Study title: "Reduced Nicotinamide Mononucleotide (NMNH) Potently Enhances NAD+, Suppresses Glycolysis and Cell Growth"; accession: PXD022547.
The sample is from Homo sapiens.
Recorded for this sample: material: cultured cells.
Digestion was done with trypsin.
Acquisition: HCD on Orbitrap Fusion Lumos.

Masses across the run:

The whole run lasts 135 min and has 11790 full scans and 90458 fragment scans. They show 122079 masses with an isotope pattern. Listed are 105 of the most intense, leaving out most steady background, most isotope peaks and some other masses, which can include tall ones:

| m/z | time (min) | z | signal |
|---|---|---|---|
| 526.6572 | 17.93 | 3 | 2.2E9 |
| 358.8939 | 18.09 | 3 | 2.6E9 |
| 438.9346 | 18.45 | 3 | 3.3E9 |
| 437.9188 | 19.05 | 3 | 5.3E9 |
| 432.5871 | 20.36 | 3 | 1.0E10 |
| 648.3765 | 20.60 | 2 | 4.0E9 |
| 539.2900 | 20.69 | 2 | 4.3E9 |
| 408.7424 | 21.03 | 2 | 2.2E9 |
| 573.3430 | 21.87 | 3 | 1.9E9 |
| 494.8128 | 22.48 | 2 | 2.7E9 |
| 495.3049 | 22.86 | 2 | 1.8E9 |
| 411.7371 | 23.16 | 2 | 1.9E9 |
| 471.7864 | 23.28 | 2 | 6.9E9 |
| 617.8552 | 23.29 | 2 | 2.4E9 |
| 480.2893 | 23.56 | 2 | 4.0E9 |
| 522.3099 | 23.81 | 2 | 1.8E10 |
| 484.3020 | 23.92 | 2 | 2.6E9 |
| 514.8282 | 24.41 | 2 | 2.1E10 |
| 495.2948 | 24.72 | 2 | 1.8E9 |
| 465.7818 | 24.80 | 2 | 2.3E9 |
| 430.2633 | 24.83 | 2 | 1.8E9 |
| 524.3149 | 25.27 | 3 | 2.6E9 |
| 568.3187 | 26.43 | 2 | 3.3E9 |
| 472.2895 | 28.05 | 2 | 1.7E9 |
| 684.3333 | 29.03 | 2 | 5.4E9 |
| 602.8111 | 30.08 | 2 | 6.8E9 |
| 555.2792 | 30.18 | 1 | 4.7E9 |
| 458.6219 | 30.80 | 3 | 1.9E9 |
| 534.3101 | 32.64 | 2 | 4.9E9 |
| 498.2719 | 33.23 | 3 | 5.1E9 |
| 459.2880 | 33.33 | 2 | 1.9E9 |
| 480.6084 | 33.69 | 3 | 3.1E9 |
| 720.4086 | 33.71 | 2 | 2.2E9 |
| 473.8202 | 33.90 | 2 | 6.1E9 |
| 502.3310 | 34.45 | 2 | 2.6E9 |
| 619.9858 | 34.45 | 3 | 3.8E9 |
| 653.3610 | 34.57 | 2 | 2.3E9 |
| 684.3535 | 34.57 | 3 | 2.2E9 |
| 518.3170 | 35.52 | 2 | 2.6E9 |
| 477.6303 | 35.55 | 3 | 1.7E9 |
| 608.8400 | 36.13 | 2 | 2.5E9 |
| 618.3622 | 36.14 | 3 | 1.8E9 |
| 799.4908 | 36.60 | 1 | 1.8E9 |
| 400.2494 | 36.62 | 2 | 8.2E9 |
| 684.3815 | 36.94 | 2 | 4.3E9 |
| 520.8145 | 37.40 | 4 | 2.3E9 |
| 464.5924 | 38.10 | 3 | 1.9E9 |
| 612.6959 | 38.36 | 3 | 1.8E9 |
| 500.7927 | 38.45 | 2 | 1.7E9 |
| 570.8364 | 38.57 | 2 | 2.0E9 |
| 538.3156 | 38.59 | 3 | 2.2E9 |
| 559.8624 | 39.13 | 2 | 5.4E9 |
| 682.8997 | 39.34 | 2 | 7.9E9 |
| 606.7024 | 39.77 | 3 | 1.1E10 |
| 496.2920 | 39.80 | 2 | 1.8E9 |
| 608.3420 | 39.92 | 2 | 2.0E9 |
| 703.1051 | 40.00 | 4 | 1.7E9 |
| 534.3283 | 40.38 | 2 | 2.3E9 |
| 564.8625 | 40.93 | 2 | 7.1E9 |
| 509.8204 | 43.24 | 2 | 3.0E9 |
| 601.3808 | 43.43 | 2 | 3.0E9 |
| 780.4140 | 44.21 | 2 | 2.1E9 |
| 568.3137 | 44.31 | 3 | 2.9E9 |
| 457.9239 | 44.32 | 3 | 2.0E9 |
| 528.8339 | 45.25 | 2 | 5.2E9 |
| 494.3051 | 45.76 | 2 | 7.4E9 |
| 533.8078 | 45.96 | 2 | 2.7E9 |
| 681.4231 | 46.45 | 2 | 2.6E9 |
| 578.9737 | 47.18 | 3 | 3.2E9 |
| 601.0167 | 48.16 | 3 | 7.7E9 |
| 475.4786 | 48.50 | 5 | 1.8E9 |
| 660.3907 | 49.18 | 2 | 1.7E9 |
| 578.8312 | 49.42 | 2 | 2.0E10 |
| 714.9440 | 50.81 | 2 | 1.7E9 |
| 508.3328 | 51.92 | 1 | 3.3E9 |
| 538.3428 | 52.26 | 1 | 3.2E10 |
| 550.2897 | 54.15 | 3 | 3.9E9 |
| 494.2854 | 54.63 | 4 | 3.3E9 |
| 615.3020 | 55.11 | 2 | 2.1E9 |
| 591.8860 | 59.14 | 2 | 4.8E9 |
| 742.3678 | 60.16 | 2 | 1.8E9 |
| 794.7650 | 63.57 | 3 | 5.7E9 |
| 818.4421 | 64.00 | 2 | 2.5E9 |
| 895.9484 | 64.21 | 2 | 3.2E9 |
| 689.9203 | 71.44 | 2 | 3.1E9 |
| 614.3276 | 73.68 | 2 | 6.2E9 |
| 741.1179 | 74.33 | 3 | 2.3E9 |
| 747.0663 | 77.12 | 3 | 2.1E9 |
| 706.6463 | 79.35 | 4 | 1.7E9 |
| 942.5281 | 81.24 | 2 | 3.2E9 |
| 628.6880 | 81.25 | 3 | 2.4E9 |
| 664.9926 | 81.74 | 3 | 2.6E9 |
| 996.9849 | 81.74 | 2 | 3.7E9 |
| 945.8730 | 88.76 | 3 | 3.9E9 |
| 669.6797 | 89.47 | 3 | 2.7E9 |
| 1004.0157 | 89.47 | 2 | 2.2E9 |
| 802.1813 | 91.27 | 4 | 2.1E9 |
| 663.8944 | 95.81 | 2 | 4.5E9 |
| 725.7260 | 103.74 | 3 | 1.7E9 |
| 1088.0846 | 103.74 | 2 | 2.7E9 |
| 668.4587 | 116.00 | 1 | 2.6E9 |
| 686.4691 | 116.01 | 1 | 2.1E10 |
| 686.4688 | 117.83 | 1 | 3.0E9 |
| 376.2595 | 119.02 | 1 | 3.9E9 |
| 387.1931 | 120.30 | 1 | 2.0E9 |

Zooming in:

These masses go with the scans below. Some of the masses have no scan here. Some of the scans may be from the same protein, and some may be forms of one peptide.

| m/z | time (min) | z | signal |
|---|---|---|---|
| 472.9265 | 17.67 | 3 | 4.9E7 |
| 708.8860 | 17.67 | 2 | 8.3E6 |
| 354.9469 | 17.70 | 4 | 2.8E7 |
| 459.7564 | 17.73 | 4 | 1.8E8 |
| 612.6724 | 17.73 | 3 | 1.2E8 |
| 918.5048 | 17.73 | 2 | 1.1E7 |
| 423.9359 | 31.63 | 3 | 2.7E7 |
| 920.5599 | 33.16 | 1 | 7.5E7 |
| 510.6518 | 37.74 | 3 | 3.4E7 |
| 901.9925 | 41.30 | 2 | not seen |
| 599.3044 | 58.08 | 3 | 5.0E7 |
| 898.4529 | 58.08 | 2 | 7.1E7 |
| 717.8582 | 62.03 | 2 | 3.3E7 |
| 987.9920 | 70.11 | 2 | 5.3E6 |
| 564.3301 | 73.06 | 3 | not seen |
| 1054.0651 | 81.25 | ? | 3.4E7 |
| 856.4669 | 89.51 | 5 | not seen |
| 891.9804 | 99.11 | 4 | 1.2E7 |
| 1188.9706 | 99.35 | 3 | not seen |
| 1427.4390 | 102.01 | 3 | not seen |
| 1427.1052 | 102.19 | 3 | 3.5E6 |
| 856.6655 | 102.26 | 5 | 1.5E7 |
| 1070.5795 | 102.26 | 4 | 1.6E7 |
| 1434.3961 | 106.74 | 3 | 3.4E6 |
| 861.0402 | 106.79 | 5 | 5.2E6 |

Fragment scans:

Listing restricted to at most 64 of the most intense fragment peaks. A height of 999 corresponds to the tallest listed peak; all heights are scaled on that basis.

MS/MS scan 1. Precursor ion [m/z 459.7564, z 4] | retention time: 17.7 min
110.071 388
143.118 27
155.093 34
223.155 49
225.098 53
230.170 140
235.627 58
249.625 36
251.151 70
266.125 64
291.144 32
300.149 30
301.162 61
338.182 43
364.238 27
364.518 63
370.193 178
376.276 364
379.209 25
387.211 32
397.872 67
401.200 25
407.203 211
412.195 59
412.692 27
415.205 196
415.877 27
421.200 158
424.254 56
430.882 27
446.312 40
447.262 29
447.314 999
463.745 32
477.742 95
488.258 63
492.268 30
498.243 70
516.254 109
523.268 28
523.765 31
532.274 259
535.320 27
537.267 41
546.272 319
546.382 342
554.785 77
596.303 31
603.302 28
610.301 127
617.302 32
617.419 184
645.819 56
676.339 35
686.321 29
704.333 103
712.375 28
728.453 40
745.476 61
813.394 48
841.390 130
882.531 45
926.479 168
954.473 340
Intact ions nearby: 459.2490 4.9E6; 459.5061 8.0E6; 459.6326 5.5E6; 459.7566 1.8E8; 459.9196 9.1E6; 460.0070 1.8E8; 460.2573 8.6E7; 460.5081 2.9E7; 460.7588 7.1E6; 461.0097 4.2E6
Proposed sequence: RGSNTTSHLHQAVAK(+229.16), confident
Fragment ions:
imm H	110.071
int. HL-CO	223.155
int. SH	225.098
tag ion	230.170
b5-H2O^2+	249.625
int. HL	251.151
int. HQ	266.125
b6-H2O^2+	300.149
b3	301.162
int. SHL	338.182
b10^3+	364.518
y1	376.276
int. LHQ	379.209
a4	387.211
b11^3+	407.203
b8-H2O^2+	412.195
b4	415.205
b8^2+	421.200
b12^3+	430.882
y2	447.314
b9^2+	477.742
a5	488.258
b5-H2O	498.243
b5	516.254
b10-H2O^2+	537.267
b10^2+	546.272
y3	546.382
b11^2+	610.301
b6	617.302
y4	617.419
b12^2+	645.819
a7	676.339
b7-H2O	686.321
b7	704.333
y5-NH3	728.453
y5	745.476
a8	813.394
b8	841.390
y6	882.531
a9	926.479
b9	954.473

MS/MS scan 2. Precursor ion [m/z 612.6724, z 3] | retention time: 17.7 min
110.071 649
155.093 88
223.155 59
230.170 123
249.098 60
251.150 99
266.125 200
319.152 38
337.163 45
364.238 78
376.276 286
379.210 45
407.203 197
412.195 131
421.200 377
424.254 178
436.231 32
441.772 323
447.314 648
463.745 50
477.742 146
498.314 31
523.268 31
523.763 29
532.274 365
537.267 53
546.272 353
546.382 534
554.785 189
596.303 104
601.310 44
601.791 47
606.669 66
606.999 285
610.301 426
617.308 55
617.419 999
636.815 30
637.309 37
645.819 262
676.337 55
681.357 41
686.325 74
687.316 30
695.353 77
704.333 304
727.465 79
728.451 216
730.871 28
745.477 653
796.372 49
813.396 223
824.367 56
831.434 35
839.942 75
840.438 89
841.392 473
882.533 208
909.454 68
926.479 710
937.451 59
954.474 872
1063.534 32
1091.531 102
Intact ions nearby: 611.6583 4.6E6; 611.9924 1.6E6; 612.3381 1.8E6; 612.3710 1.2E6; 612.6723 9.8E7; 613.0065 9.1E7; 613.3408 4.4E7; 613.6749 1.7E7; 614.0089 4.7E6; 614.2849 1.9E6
The same neutral mass as scan 1, in a different charge state and at about the same time. Shared peaks include that scan's b11^2+, b12^2+, y1, y2, y3, y4, y5 and y6.
Proposed sequence: RGSNTTSHLHQAVAK(+229.16), confident
Fragment ions:
imm H	110.071
int. HL-CO	223.155
tag ion	230.170
int. HL	251.150
int. HQ	266.125
int. HQA	337.163
y1	376.276
int. LHQ	379.210
b8-H2O^2+	412.195
b8^2+	421.200
int. HQAV	436.231
y6^2+	441.772
y2	447.314
b9^2+	477.742
y7^2+	498.314
b10-H2O^2+	537.267
b10^2+	546.272
y3	546.382
b11-NH3^2+	601.791
parent-H2O^3+	606.669
parent-NH3^3+	606.999
b11^2+	610.301
y4	617.419
b12-H2O^2+	636.815
b12-NH3^2+	637.309
b12^2+	645.819
a7	676.337
b7-H2O	686.325
b13^2+	695.353
b7	704.333
y5-NH3	728.451
b14^2+	730.871
y5	745.477
a8	813.396
b8-NH3	824.367
b8	841.392
y6	882.533
a9	926.479
b9-NH3	937.451
b9	954.474
a10	1063.534
b10	1091.531

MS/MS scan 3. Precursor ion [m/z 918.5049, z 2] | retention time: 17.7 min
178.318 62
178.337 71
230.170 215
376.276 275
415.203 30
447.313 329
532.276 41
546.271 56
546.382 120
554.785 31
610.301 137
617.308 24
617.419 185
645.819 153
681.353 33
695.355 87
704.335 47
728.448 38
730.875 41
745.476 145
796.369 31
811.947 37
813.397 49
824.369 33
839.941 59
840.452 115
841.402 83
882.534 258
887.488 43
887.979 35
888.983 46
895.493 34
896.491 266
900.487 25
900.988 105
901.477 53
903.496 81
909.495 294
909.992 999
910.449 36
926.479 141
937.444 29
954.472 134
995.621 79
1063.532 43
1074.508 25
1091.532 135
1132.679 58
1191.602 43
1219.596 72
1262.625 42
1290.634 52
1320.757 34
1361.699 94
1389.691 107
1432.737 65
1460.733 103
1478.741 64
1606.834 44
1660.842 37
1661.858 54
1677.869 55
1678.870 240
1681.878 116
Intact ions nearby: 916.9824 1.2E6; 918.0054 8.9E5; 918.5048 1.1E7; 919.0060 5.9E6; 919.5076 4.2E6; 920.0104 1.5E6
The same neutral mass as scan 2, at another charge and at about the same time. Recurring here: scan 2's b13^2+, b14^2+, y1, y2, y3, y4, y5 and y6.
Proposed sequence: RGSNTTSHLHQAVAK(+229.16), confident
Fragment ions:
tag ion	230.170
y1	376.276
b4	415.203
y2	447.313
b10^2+	546.271
y3	546.382
b11^2+	610.301
b6	617.308
y4	617.419
b12^2+	645.819
b13^2+	695.355
b7	704.335
y5-NH3	728.448
b14^2+	730.875
y5	745.476
y13^2+	811.947
a8	813.397
b8-NH3	824.369
y14^2+	840.452
b8	841.402
y6	882.534
parent-H2O^2+	909.495
parent-NH3^2+	909.992
a9	926.479
b9-NH3	937.444
b9	954.472
y7	995.621
a10	1063.532
b10-NH3	1074.508
b10	1091.532
y8	1132.679
a11	1191.602
b11	1219.596
b12	1290.634
y10	1320.757
a13	1361.699
b13	1389.691
a14	1432.737
b14	1460.733

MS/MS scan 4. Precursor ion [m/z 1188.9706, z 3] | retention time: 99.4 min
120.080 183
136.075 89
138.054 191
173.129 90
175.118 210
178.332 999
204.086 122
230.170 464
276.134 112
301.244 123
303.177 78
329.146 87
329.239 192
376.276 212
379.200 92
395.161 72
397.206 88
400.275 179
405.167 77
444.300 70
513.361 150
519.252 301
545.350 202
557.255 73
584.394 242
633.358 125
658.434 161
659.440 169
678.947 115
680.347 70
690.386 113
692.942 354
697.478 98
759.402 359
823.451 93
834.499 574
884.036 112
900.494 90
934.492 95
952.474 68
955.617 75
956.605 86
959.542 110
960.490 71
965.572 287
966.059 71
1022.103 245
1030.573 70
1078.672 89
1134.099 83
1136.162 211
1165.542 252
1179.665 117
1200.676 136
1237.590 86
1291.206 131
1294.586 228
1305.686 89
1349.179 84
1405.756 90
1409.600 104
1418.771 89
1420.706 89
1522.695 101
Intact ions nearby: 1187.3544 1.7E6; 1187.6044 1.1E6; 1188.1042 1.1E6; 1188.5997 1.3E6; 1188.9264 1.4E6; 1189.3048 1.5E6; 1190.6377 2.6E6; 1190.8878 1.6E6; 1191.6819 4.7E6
Proposed sequence: (+229.16)-VALALC(+57.02)LGK(+229.16)PADVYLIDEPSAYLDSEQR, confident
Fragment ions:
imm Y	136.075
y1	175.118
tag ion	230.170
a1	301.244
y2	303.177
b1	329.239
b2	400.275
b3	513.361
y4	519.252
b4	584.394
b9^2+	692.942
b5	697.478
b12^2+	834.499
b13^2+	884.036
b14^2+	965.572
b15^2+	1022.103
b17^2+	1136.162
y10	1165.542
b18^2+	1200.676
y11	1294.586
y12	1409.600
y13	1522.695

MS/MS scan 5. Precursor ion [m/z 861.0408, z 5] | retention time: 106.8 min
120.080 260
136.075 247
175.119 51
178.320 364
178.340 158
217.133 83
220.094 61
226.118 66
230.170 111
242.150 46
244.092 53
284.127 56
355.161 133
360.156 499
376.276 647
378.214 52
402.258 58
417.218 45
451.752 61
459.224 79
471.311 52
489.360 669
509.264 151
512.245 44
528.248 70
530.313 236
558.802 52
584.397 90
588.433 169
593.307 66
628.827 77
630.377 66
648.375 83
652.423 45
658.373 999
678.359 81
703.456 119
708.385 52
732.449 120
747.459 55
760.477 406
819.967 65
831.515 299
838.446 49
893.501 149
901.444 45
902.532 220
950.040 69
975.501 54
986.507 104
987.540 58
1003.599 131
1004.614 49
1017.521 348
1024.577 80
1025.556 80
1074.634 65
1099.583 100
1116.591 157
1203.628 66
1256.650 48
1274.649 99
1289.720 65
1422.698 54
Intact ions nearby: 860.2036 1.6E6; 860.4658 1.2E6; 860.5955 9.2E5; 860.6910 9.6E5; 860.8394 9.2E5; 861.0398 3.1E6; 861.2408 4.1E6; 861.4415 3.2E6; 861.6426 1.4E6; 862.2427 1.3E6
Proposed sequence: (+229.16)-ATQQPFDVSAFN(+0.98)ASYSDSGLFGIYTISQATAAGDVIK(+229.16) at M+1, leaning or (+229.16)-ATQQPFDVSAFNASYSDSGLFGIYTISQATAAGDVIK(+229.16) at M+2, doubtful
The 1 Da shift has two readings: isotope or deamidation.
Fragment ions, assuming the first:
imm F	120.080
imm Y	136.075
int. QP	226.118
tag ion	230.170
int. AGD	244.092
int. PFD	360.156
y1	376.276
b2	402.258
int. PFDV	459.224
y2	489.360
b3	530.313
y3	588.433
a4	630.377
b4	658.373
y4	703.456
y5	760.477
y6	831.515
y8	1003.599
b7	1017.521
y9	1074.634
b8	1116.591
b9	1203.628
b10-H2O	1256.650
b10	1274.649
y11	1289.720

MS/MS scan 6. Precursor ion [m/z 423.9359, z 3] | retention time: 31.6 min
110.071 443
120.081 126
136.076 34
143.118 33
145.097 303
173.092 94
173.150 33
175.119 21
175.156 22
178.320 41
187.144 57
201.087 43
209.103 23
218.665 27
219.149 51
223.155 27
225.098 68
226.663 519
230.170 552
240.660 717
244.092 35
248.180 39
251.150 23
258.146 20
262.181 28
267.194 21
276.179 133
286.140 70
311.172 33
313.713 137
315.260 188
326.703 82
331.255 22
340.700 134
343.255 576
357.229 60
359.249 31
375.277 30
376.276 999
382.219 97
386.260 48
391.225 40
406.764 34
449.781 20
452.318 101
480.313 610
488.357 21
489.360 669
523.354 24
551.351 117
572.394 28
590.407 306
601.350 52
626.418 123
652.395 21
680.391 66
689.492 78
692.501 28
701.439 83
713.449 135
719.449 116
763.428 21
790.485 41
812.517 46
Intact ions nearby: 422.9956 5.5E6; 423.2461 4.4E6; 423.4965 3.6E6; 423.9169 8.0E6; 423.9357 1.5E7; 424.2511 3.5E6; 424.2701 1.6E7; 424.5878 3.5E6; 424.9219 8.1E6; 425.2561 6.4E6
Proposed sequence: (+229.16)-IHAETLK(+229.16), confident
Fragment ions:
imm H	110.071
int. AE-CO	173.092
int. AE	201.087
int. HA	209.103
tag ion	230.170
b2^2+	240.660
b3^2+	276.179
a1	315.260
b4^2+	340.700
b1	343.255
y1-NH3	359.249
y1	376.276
b5-H2O^2+	382.219
b5^2+	391.225
a2	452.318
b2	480.313
y2	489.360
a3	523.354
b3	551.351
y3-H2O	572.394
y3	590.407
a4	652.395
b4	680.391
y4-H2O	701.439
y4	719.449
b5-H2O	763.428
y5	790.485

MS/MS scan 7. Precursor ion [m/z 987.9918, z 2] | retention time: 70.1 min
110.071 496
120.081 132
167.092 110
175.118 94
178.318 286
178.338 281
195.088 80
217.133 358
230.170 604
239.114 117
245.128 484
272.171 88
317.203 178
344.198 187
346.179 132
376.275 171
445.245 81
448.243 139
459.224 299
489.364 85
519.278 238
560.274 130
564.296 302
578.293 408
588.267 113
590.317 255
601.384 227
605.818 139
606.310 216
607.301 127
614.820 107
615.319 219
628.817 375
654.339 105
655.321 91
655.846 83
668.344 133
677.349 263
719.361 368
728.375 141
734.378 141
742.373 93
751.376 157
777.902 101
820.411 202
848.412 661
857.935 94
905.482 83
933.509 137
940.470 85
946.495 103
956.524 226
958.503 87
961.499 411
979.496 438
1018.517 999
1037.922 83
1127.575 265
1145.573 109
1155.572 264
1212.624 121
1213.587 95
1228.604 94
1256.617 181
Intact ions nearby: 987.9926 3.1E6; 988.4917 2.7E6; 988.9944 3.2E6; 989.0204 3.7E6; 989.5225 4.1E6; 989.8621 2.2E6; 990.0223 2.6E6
Proposed sequence: (+229.16)-SMAASGNLGHTPFVDEL, confident
Fragment ions:
imm H	110.071
imm F	120.081
int. GH-CO	167.092
int. GH	195.088
int. PF-CO	217.133
tag ion	230.170
int. HT	239.114
int. PF	245.128
b1	317.203
int. PFV	344.198
int. TPF	346.179
int. TPFV	445.245
b2	448.243
int. PFVD	459.224
b3	519.278
y10^2+	564.296
b10^2+	578.293
int. PFVDE	588.267
b4	590.317
b11^2+	628.817
b12-H2O^2+	668.344
b5	677.349
y6	719.361
b6	734.378
y7	820.411
b7	848.412
b15^2+	857.935
a8	933.509
b8	961.499
b9	1018.517
y10	1127.575
b10	1155.572
b11	1256.617

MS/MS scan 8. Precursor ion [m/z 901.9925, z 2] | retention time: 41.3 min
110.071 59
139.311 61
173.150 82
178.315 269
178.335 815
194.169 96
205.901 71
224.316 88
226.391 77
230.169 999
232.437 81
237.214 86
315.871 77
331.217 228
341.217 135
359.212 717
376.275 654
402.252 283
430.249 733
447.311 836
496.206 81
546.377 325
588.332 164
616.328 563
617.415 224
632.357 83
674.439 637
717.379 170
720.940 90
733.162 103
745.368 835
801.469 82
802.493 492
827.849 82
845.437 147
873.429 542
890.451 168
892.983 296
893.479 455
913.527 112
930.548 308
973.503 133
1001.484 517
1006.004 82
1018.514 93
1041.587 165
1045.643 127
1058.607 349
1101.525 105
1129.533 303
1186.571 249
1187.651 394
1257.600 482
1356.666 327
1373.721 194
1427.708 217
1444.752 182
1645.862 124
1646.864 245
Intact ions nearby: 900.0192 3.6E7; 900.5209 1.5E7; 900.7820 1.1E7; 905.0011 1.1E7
Proposed sequence: (+229.16)-EAWEQQQGAVAK(+229.16), confident
Fragment ions:
tag ion	230.169
a1	331.217
b1	359.212
y1	376.275
a2	402.252
b2	430.249
y2	447.311
y3	546.377
a3	588.332
b3	616.328
y4	617.415
y5	674.439
b4	745.368
y6	802.493
a5	845.437
b5	873.429
parent-H2O^2+	892.983
parent-NH3^2+	893.479
y7-NH3	913.527
y7	930.548
b6	1001.484
y8-NH3	1041.587
y8	1058.607
b7	1129.533
b8	1186.571
y9	1187.651
b9	1257.600
b10	1356.666
y10	1373.721
b11	1427.708
y11	1444.752

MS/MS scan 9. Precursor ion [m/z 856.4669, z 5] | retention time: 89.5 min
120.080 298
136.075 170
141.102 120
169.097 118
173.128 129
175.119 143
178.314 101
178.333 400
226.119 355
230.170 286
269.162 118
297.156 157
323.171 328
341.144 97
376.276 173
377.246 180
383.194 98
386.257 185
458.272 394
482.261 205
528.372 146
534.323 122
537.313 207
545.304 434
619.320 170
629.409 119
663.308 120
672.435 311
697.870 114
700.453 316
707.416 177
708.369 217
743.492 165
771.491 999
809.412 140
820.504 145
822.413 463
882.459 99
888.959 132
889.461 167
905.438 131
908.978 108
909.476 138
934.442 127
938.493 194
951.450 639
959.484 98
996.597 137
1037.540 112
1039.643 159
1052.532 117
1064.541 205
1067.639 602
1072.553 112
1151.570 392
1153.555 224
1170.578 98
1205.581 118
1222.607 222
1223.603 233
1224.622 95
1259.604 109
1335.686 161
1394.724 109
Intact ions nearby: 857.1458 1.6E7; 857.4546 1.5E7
Proposed sequence: (+229.16)-ATAAPAGAPPQPQDLEFTK(+229.16)LPNGLVIASLENYSPVSR, fairly confident
Fragment ions:
imm F	120.080
imm Y	136.075
y1	175.119
int. PAG	226.119
tag ion	230.170
int. APAG	297.156
int. PPQ	323.171
int. PQD	341.144
y4	458.272
y5	545.304
int. PPQPQD	663.308
y6	708.369
y7	822.413
y8	951.450
y9	1064.541
y10	1151.570
y11-NH3	1205.581
y11	1222.607
y11 isotope	1223.603
y12	1335.686

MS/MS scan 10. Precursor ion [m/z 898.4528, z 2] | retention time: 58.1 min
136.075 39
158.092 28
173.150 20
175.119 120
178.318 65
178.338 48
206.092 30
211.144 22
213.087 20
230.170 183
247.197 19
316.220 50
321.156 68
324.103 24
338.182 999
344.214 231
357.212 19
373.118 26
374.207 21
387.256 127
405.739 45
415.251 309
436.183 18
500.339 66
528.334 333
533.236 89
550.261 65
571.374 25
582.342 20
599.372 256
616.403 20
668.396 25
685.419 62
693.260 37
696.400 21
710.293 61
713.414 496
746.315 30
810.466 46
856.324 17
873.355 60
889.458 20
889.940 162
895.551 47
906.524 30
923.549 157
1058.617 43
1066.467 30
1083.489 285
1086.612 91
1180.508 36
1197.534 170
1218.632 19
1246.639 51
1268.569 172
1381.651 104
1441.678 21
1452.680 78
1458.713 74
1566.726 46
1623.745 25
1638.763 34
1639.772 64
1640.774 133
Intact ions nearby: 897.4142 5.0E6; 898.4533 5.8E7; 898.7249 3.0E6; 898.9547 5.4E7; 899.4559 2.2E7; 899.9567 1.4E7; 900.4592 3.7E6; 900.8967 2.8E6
Proposed sequence: (+229.16)-NALANPLYC(+57.02)PDYR, confident
Fragment ions:
imm Y	136.075
y1-NH3	158.092
y1	175.119
int. PL	211.144
int. PD	213.087
tag ion	230.170
a1	316.220
y2-NH3	321.156
int. YC(+57.02)	324.103
y2	338.182
b1	344.214
int. C(+57.02)PD	373.118
int. PLY	374.207
a2	387.256
b2	415.251
y3-NH3	436.183
a3	500.339
b3	528.334
y4-NH3	533.236
y4	550.261
a4	571.374
b4-NH3	582.342
b4	599.372
a5	685.419
y5-NH3	693.260
y5	710.293
b5	713.414
int. PLYC(+57.02)PD	746.315
b6	810.466
y6-NH3	856.324
y6	873.355
parent-NH3^2+	889.940
a7	895.551
b7-NH3	906.524
b7	923.549
a8	1058.617
y8-NH3	1066.467
y8	1083.489
b8	1086.612
y9-NH3	1180.508
y9	1197.534
b9	1246.639
y10	1268.569
y11	1381.651
y12	1452.680
b11	1458.713

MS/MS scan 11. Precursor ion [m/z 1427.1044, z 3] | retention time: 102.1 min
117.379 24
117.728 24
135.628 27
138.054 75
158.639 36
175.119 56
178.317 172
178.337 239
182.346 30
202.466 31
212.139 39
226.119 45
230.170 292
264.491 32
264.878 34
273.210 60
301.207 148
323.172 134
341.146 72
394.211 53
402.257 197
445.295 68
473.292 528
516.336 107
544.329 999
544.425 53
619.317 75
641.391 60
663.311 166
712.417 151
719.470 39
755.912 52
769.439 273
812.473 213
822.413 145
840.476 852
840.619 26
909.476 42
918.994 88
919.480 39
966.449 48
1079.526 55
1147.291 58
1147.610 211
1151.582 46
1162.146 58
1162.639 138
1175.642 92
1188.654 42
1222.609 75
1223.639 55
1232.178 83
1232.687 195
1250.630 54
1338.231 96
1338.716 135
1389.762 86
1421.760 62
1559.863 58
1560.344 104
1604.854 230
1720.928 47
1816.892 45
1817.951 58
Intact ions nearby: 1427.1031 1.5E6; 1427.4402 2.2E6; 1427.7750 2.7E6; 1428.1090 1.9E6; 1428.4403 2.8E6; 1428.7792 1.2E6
Relative to scan 9, this peptide measures about 0.99 Da heavier. Shared peaks include scan 9's y1, y7, y10 and y11.
Proposed sequence: (+229.16)-ATAAPAGAPPQPQDLEFTK(+229.16)LPN(+0.98)GLVIASLENYSPVSR, fairly confident
Fragment ions:
y1	175.119
int. PQ	226.119
tag ion	230.170
a1	273.210
b1	301.207
int. PPQ	323.172
int. PQD	341.146
int. APPQ	394.211
b2	402.257
a3	445.295
b3	473.292
a4	516.336
b4	544.329
b5	641.391
int. PPQPQD	663.311
b6	712.417
b7	769.439
y7	822.413
b8	840.476
y10	1151.582
b11	1162.639
b19^2+	1175.642
y11	1222.609
b20^2+	1232.178
b20^2+ isotope	1232.687
b22^2+	1338.231
y15	1604.854
b30-NH3^2+	1720.928

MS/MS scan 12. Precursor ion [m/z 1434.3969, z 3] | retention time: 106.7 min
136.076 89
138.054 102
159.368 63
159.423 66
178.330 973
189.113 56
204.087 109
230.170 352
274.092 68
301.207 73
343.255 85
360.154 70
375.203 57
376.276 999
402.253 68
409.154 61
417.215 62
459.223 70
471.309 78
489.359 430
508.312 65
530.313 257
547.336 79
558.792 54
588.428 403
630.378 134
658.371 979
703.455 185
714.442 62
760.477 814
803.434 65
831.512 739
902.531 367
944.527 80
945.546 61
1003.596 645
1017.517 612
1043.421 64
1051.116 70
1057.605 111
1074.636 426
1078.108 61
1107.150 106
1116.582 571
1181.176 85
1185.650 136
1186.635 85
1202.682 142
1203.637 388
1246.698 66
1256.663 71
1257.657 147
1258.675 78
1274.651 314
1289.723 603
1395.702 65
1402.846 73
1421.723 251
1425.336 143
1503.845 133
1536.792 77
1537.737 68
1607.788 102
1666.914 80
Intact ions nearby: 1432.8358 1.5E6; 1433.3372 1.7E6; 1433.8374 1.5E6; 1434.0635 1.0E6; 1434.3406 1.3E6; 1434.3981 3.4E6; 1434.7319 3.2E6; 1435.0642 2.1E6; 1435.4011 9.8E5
Proposed sequence: (+229.16)-ATQQPFDVSAFN(+0.98)ASYSDSGLFGIYTISQATAAGDVIK(+229.16) at M+1, leaning or (+229.16)-ATQQPFDVSAFNASYSDSGLFGIYTISQATAAGDVIK(+229.16) at M+2, doubtful
The 1 Da shift has two readings: isotope or deamidation.
Fragment ions, assuming the first:
imm Y	136.076
tag ion	230.170
b1	301.207
int. PFD	360.154
int. GLFG	375.203
y1	376.276
b2	402.253
int. PFDV	459.223
y2	489.359
b3	530.313
y3	588.428
a4	630.378
b4	658.371
y4	703.455
y5	760.477
y6	831.512
y8	1003.596
b7	1017.517
y9-NH3	1057.605
y9	1074.636
b8	1116.582
y10	1202.682
b10	1274.651
y11	1289.723
b11	1421.723
y13	1503.845
b13	1607.788
y14	1666.914

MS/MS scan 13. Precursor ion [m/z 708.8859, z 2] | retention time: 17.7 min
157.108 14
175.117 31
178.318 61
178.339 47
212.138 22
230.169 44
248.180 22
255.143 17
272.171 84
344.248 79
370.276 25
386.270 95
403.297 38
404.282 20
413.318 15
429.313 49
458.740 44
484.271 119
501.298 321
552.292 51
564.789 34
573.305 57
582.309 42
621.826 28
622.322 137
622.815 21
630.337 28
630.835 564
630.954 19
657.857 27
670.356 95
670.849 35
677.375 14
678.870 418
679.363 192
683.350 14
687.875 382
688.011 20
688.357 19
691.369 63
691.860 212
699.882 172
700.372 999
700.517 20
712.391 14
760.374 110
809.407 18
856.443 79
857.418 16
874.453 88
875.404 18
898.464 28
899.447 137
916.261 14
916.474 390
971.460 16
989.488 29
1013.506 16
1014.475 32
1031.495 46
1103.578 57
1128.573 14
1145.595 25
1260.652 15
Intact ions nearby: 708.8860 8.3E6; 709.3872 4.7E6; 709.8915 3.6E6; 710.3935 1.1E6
Proposed sequence: (+229.16)-RDPNNYRPR, confident
Fragment ions:
y1-H2O	157.108
y1	175.117
tag ion	230.169
y2-NH3	255.143
y2	272.171
b1	386.270
y7^2+	458.740
b2-NH3	484.271
b2	501.298
b7-NH3^2+	564.789
b7^2+	573.305
b8^2+	621.826
y5-NH3	688.357
parent-H2O^2+	699.882
parent-NH3^2+	700.372
b4	712.391
b5-NH3	809.407
y7-NH3	899.447
y7	916.474
b6	989.488
y8-NH3	1014.475
y8	1031.495
b7-NH3	1128.573
b7	1145.595

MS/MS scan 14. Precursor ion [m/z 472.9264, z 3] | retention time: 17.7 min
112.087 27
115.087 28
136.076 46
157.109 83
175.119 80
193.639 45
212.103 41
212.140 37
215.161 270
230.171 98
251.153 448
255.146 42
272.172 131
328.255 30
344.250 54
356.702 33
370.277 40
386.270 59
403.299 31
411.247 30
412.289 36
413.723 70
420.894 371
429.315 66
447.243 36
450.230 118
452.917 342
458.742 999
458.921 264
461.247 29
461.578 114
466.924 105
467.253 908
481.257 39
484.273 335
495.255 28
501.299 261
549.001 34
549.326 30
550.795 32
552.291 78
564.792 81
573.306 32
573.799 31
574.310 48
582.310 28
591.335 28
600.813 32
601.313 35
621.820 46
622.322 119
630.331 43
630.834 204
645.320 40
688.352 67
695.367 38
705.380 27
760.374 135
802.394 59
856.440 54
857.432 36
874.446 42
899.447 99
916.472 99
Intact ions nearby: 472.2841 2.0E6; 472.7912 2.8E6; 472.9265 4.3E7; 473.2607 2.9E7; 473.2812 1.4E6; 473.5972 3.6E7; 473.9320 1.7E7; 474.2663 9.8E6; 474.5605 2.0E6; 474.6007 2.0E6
The same neutral mass as scan 13, at another charge and at about the same time. Recurring here: that scan's b1, b2, b7^2+, y1, y2, y7 and y7^2+.
Proposed sequence: (+229.16)-RDPNNYRPR, confident
Fragment ions:
imm R-NH3	112.087
imm Y	136.076
y1-H2O	157.109
y1	175.119
b1^2+	193.639
int. PN	212.103
tag ion	230.171
b2^2+	251.153
y2-NH3	255.146
y2	272.172
b4^2+	356.702
b1	386.270
y3-NH3	411.247
b5^2+	413.723
y7-NH3^2+	450.230
y7^2+	458.742
parent-H2O^3+	466.924
parent-NH3^3+	467.253
b2-NH3	484.273
b6^2+	495.255
b2	501.299
b7-NH3^2+	564.792
b7^2+	573.306
y4-NH3	574.310
y4	591.335
y5-NH3	688.352
b4-NH3	695.367
y5	705.380
y6-NH3	802.394
y7-NH3	899.447
y7	916.472

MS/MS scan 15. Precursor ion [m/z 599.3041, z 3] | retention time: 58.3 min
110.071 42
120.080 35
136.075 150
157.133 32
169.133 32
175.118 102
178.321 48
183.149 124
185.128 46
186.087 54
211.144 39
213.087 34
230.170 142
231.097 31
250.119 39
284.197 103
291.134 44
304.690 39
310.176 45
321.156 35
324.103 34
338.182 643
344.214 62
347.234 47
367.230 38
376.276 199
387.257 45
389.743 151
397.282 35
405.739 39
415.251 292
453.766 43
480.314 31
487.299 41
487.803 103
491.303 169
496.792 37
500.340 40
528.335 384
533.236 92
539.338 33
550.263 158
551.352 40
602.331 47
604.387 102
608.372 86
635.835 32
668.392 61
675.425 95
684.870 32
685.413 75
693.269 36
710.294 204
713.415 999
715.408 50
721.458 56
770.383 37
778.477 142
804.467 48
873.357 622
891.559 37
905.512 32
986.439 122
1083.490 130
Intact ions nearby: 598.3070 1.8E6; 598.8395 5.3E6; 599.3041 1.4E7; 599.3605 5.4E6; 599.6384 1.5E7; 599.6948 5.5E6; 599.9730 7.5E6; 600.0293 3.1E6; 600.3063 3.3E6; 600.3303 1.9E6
The same neutral mass as scan 10, in a different charge state and at about the same time. The peaks in common include scan 10's b3, b5, y1, y2, y4, y5, y6 and y8.
Proposed sequence: (+229.16)-NALANPLYC(+57.02)PDYR, confident
Fragment ions:
imm Y	136.075
int. AL-CO	157.133
y1	175.118
int. PL-CO	183.149
int. AL	185.128
int. AN	186.087
int. PL	211.144
int. PD	213.087
tag ion	230.170
y2-NH3	321.156
int. YC(+57.02)	324.103
y2	338.182
b1	344.214
a2	387.257
b2	415.251
a3	500.340
b3	528.335
y4-NH3	533.236
y4	550.263
y5-NH3	693.269
y5	710.294
b5	713.415
y6	873.357
y7	986.439
y8	1083.490
Likely also present: (+229.16)-HLAGLGLTEAIDK(+229.16), charge 3, m/z 599.36; its peaks: y1 376.276, b2 480.314, y2 491.303, b3 551.352, y3 604.387, b4 608.372, y4 675.425, b5 721.458, b6 778.477, y5 804.467, b7 891.559, y6 905.512

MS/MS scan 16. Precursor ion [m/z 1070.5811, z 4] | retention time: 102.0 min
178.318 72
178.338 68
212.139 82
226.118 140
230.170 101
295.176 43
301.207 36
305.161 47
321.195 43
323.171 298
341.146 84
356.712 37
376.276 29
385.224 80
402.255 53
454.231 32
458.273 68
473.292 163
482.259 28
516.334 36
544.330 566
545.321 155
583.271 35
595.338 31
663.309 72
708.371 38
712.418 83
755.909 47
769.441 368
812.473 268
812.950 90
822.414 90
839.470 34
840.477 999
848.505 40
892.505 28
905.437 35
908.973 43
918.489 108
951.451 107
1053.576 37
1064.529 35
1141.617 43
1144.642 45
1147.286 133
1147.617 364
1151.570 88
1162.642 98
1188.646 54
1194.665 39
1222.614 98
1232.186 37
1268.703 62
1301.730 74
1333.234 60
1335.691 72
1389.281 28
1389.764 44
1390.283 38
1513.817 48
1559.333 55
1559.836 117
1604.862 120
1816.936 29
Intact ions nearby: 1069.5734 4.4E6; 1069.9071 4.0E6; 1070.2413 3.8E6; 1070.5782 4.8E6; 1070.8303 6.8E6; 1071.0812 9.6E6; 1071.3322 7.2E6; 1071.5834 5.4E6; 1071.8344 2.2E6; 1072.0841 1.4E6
The same neutral mass as scan 11, at another charge and at about the same time. The peaks in common include that scan's b7, b8, b11, b20^2+, y7, y10, y11 and y15.
Proposed sequence: (+229.16)-ATAAPAGAPPQPQDLEFTK(+229.16)LPN(+0.98)GLVIASLENYSPVSR, confident
Fragment ions:
int. PQ	226.118
tag ion	230.170
b1	301.207
int. PPQ	323.171
int. PQD	341.146
b2	402.255
int. PQDL	454.231
y4	458.273
b3	473.292
int. PN(+0.98)GLV	482.259
a4	516.334
b4	544.330
int. PQDLE	583.271
int. PPQPQD	663.309
y6	708.371
b6	712.418
b7	769.441
y7	822.414
b8	840.477
y17^2+	908.973
y8	951.451
y9	1064.529
y29^3+	1147.286
y29^3+ isotope	1147.617
y10	1151.570
b11	1162.642
y20^2+	1194.665
y11	1222.614
b20^2+	1232.186
y12	1335.691
y26^2+	1559.333
y26^2+ isotope	1559.836
y15	1604.862
y17	1816.936

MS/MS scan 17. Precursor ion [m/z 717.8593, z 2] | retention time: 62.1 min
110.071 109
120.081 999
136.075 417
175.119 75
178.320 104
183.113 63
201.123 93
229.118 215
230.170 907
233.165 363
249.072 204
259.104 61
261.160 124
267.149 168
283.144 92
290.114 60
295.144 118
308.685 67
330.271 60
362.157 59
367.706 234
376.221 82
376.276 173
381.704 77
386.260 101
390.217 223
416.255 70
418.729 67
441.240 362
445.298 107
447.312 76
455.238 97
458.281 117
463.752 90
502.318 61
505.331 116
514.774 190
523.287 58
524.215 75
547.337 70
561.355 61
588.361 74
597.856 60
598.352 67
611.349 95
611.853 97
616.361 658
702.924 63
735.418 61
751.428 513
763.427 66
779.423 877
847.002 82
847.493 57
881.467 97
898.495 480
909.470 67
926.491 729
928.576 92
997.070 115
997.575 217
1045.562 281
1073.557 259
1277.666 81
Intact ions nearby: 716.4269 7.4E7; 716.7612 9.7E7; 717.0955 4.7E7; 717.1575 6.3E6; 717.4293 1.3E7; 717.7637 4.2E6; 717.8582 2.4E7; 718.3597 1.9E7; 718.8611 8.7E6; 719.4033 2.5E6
Proposed sequence: K(+229.16)SGNYFFLDD, leaning or (+229.16)-KSGNYFFLDD, doubtful
Localization is not certain.
Fragment ions, assuming the first:
imm F	120.081
imm Y	136.075
int. LD-CO	201.123
int. LD	229.118
tag ion	230.170
int. FL-CO	233.165
y2	249.072
int. SGN	259.104
int. FL	261.160
int. FF-CO	267.149
int. FF	295.144
a1	330.271
y3	362.157
b5-NH3^2+	381.704
b5^2+	390.217
b2	445.298
b6-NH3^2+	455.238
b6^2+	463.752
b3	502.318
b4-H2O	598.352
b4	616.361
a5	751.428
b5	779.423
a6	898.495
b6-NH3	909.470
b6	926.491
a7	1045.562
b7	1073.557

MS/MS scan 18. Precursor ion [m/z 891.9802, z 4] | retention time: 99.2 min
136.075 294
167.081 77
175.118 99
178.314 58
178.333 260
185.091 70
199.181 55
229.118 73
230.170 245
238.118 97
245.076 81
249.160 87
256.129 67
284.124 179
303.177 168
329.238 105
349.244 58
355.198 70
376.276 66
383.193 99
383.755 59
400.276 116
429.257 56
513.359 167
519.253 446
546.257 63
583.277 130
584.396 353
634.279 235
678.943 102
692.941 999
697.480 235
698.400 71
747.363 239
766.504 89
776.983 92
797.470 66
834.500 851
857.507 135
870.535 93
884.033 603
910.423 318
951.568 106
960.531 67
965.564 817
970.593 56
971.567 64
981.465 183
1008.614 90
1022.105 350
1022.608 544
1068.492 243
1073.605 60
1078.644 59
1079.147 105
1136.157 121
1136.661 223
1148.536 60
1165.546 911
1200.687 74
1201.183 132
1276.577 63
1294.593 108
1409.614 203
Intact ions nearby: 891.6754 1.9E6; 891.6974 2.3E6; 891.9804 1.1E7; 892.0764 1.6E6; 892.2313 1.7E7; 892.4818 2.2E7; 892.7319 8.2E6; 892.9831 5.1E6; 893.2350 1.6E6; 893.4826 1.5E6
The same neutral mass as scan 4, in a different charge state and at about the same time. Shared peaks include that scan's b17^2+, b18^2+, y1, y2, y4, y10, y11 and y12.
Proposed sequence: (+229.16)-VALALC(+57.02)LGK(+229.16)PADVYLIDEPSAYLDSEQR, confident
Fragment ions:
imm Y	136.075
int. PS-H2O	167.081
y1	175.118
int. PS	185.091
int. ID	229.118
tag ion	230.170
int. PSA-H2O	238.118
int. DE	245.076
int. PSA	256.129
int. PAD	284.124
y2	303.177
b1	329.238
int. PADV	383.193
b2	400.276
b3	513.359
y4	519.253
int. PADVY	546.257
y10^2+	583.277
b4	584.396
y5	634.279
b9^2+	692.941
b5	697.480
y6	747.363
b11^2+	776.983
b12^2+	834.500
b6	857.507
b13^2+	884.033
y7	910.423
b14^2+	965.564
b7	970.593
y8	981.465
b15^2+	1022.105
b15^2+ isotope	1022.608
y9	1068.492
b16^2+	1078.644
b16^2+ isotope	1079.147
b17^2+	1136.157
b17^2+ isotope	1136.661
y10	1165.546
b18^2+	1200.687
b18^2+ isotope	1201.183
y11-H2O	1276.577
y11	1294.593
y12	1409.614

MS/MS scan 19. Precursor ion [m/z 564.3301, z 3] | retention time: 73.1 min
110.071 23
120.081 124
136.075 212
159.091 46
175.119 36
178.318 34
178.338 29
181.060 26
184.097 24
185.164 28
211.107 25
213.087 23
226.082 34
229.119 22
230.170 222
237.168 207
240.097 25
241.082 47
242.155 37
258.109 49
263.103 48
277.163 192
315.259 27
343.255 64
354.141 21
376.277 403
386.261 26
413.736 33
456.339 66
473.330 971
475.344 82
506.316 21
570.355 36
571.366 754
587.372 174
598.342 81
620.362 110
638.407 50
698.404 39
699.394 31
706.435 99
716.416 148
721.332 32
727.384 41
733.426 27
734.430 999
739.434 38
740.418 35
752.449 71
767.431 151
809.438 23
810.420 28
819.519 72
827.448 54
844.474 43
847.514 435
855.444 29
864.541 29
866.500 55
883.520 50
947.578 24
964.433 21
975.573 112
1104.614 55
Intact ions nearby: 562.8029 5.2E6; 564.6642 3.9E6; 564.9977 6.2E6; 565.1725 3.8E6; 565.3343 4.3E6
Proposed sequence: (+229.16)-LLDYLQENPK(+229.16), confident
Fragment ions:
imm Y	136.075
int. LD	229.119
tag ion	230.170
y2^2+	237.168
int. QE-H2O	240.097
int. QE	258.109
a1	315.259
b1	343.255
y1	376.277
y5-H2O^2+	413.736
b2	456.339
y2	473.330
b3	571.366
y3	587.372
y4-H2O	698.404
y4-NH3	699.394
a4	706.435
y4	716.416
b4	734.430
a5	819.519
y5-NH3	827.448
y5	844.474
b5	847.514
a6	947.578
b6	975.573
b7	1104.614

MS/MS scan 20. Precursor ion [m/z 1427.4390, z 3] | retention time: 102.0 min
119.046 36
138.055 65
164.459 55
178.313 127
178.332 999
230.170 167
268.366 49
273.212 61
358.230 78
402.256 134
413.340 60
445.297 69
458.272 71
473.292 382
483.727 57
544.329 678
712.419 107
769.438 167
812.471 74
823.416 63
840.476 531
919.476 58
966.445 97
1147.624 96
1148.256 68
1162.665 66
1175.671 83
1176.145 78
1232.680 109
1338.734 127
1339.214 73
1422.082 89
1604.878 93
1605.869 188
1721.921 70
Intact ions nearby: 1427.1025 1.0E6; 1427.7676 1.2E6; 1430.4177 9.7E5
Proposed sequence: (+229.16)-ATAAPAGAPPQPQDLEFTK(+229.16)LPN(+0.98)GLVIASLENYSPVSR at M+1, leaning or (+229.16)-ATAAPAGAPPQPQ(+0.98)DLEFTK(+229.16)LPNGLVIASLENYSPVSR at M+1, doubtful or (+229.16)-ATAAPAGAPPQ(+0.98)PQDLEFTK(+229.16)LPNGLVIASLENYSPVSR at M+1, doubtful
Fragment ions, assuming the first:
tag ion	230.170
a1	273.212
b2	402.256
a3	445.297
y4	458.272
b3	473.292
b4	544.329
b6	712.419
b7	769.438
b8	840.476
y15	1604.878
y15 isotope	1605.869

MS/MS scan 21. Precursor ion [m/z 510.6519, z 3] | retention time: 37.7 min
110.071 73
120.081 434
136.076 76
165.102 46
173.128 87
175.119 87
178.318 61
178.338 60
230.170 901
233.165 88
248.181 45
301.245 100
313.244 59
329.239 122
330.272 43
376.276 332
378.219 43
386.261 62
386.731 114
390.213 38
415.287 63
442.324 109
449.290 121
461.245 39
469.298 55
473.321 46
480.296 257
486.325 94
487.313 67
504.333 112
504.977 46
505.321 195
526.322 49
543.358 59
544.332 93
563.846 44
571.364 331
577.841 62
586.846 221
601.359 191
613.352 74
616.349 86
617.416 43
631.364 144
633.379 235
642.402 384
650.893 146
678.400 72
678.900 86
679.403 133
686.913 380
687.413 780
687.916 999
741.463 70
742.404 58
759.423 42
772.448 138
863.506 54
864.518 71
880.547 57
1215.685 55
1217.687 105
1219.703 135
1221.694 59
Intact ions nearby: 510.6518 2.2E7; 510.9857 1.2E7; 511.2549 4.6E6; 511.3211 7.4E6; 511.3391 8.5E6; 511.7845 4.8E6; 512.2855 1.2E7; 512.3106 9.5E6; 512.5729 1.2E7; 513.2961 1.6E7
Proposed sequence: (+229.16)-VLEAVRQEK(+229.16), confident
Fragment ions:
tag ion	230.170
a1	301.245
b1	329.239
y1	376.276
y4-NH3^2+	386.731
b2	442.324
b6^2+	449.290
y6^2+	480.296
y2-H2O	487.313
parent-NH3^3+	504.977
y2	505.321
b3	571.364
b8^2+	577.841
y8^2+	601.359
y3-NH3	616.349
y3	633.379
b4	642.402
y4-NH3	772.448
b6-NH3	880.547

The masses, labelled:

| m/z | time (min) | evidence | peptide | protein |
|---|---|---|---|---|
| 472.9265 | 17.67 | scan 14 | (+229.16)-RDPNNYRPR | ABCE1 |
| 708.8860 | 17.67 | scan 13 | (+229.16)-RDPNNYRPR | ABCE1 |
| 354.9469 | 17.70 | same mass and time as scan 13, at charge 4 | (+229.16)-RDPNNYRPR | ABCE1 |
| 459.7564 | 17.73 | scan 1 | RGSNTTSHLHQAVAK(+229.16) | UQCRC2 |
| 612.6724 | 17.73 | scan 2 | RGSNTTSHLHQAVAK(+229.16) | UQCRC2 |
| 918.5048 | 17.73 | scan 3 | RGSNTTSHLHQAVAK(+229.16) | UQCRC2 |
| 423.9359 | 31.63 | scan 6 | (+229.16)-IHAETLK(+229.16) | KIF15 |
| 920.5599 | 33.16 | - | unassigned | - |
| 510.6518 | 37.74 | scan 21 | (+229.16)-VLEAVRQEK(+229.16) | KIF15 |
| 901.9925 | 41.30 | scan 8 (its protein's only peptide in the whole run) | (+229.16)-EAWEQQQGAVAK(+229.16) | NOP9 (rests on one peptide) |
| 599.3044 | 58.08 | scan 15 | (+229.16)-NALANPLYC(+57.02)PDYR | UQCRC2 |
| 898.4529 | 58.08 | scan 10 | (+229.16)-NALANPLYC(+57.02)PDYR | UQCRC2 |
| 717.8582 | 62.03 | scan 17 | K(+229.16)SGNYFFLDD (site uncertain) | ABCE1 |
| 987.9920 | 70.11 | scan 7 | (+229.16)-SMAASGNLGHTPFVDEL | UQCRC2 |
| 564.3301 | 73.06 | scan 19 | (+229.16)-LLDYLQENPK(+229.16) | BCL10 |
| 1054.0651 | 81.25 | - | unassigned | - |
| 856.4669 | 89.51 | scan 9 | (+229.16)-ATAAPAGAPPQPQDLEFTK(+229.16)LPNGLVIASLENYSPVSR | UQCRC2 |
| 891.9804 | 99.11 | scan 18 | (+229.16)-VALALC(+57.02)LGK(+229.16)PADVYLIDEPSAYLDSEQR | ABCE1 |
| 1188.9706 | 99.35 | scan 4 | (+229.16)-VALALC(+57.02)LGK(+229.16)PADVYLIDEPSAYLDSEQR | ABCE1 |
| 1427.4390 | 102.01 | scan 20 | (+229.16)-ATAAPAGAPPQPQDLEFTK(+229.16)LPN(+0.98)GLVIASLENYSPVSR at M+1 (uncertain) | UQCRC2 |
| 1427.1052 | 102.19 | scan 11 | (+229.16)-ATAAPAGAPPQPQDLEFTK(+229.16)LPN(+0.98)GLVIASLENYSPVSR | UQCRC2 |
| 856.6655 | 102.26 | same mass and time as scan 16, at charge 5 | (+229.16)-ATAAPAGAPPQPQDLEFTK(+229.16)LPN(+0.98)GLVIASLENYSPVSR | UQCRC2 |
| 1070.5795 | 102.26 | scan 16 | (+229.16)-ATAAPAGAPPQPQDLEFTK(+229.16)LPN(+0.98)GLVIASLENYSPVSR | UQCRC2 |
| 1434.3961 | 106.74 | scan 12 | (+229.16)-ATQQPFDVSAFN(+0.98)ASYSDSGLFGIYTISQATAAGDVIK(+229.16) at M+1 (uncertain) | UQCRC2 |
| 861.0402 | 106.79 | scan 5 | (+229.16)-ATQQPFDVSAFN(+0.98)ASYSDSGLFGIYTISQATAAGDVIK(+229.16) at M+1 (uncertain) | UQCRC2 |

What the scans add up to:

- Scans 1, 2, 3, 5, 7, 9, 10, 11, 12, 15, 16 and 20: 5 peptides of Cytochrome b-c1 complex subunit 2, mitochondrial (UQCRC2, P22695). These scans cover residues 24-60, 184-196, 301-352 and 437-453 of its 453 residues.
- Scans 4, 13, 14, 17 and 18: 3 peptides of ATP-binding cassette sub-family E member 1 (ABCE1, P61221). These scans cover residues 470-497, 568-576 and 590-599 of its 599 residues.
- Scans 6 and 21: 2 peptides of Kinesin-like protein KIF15 (KIF15, Q9NS87). These scans cover residues 651-657 and 934-942 of its 1388 residues.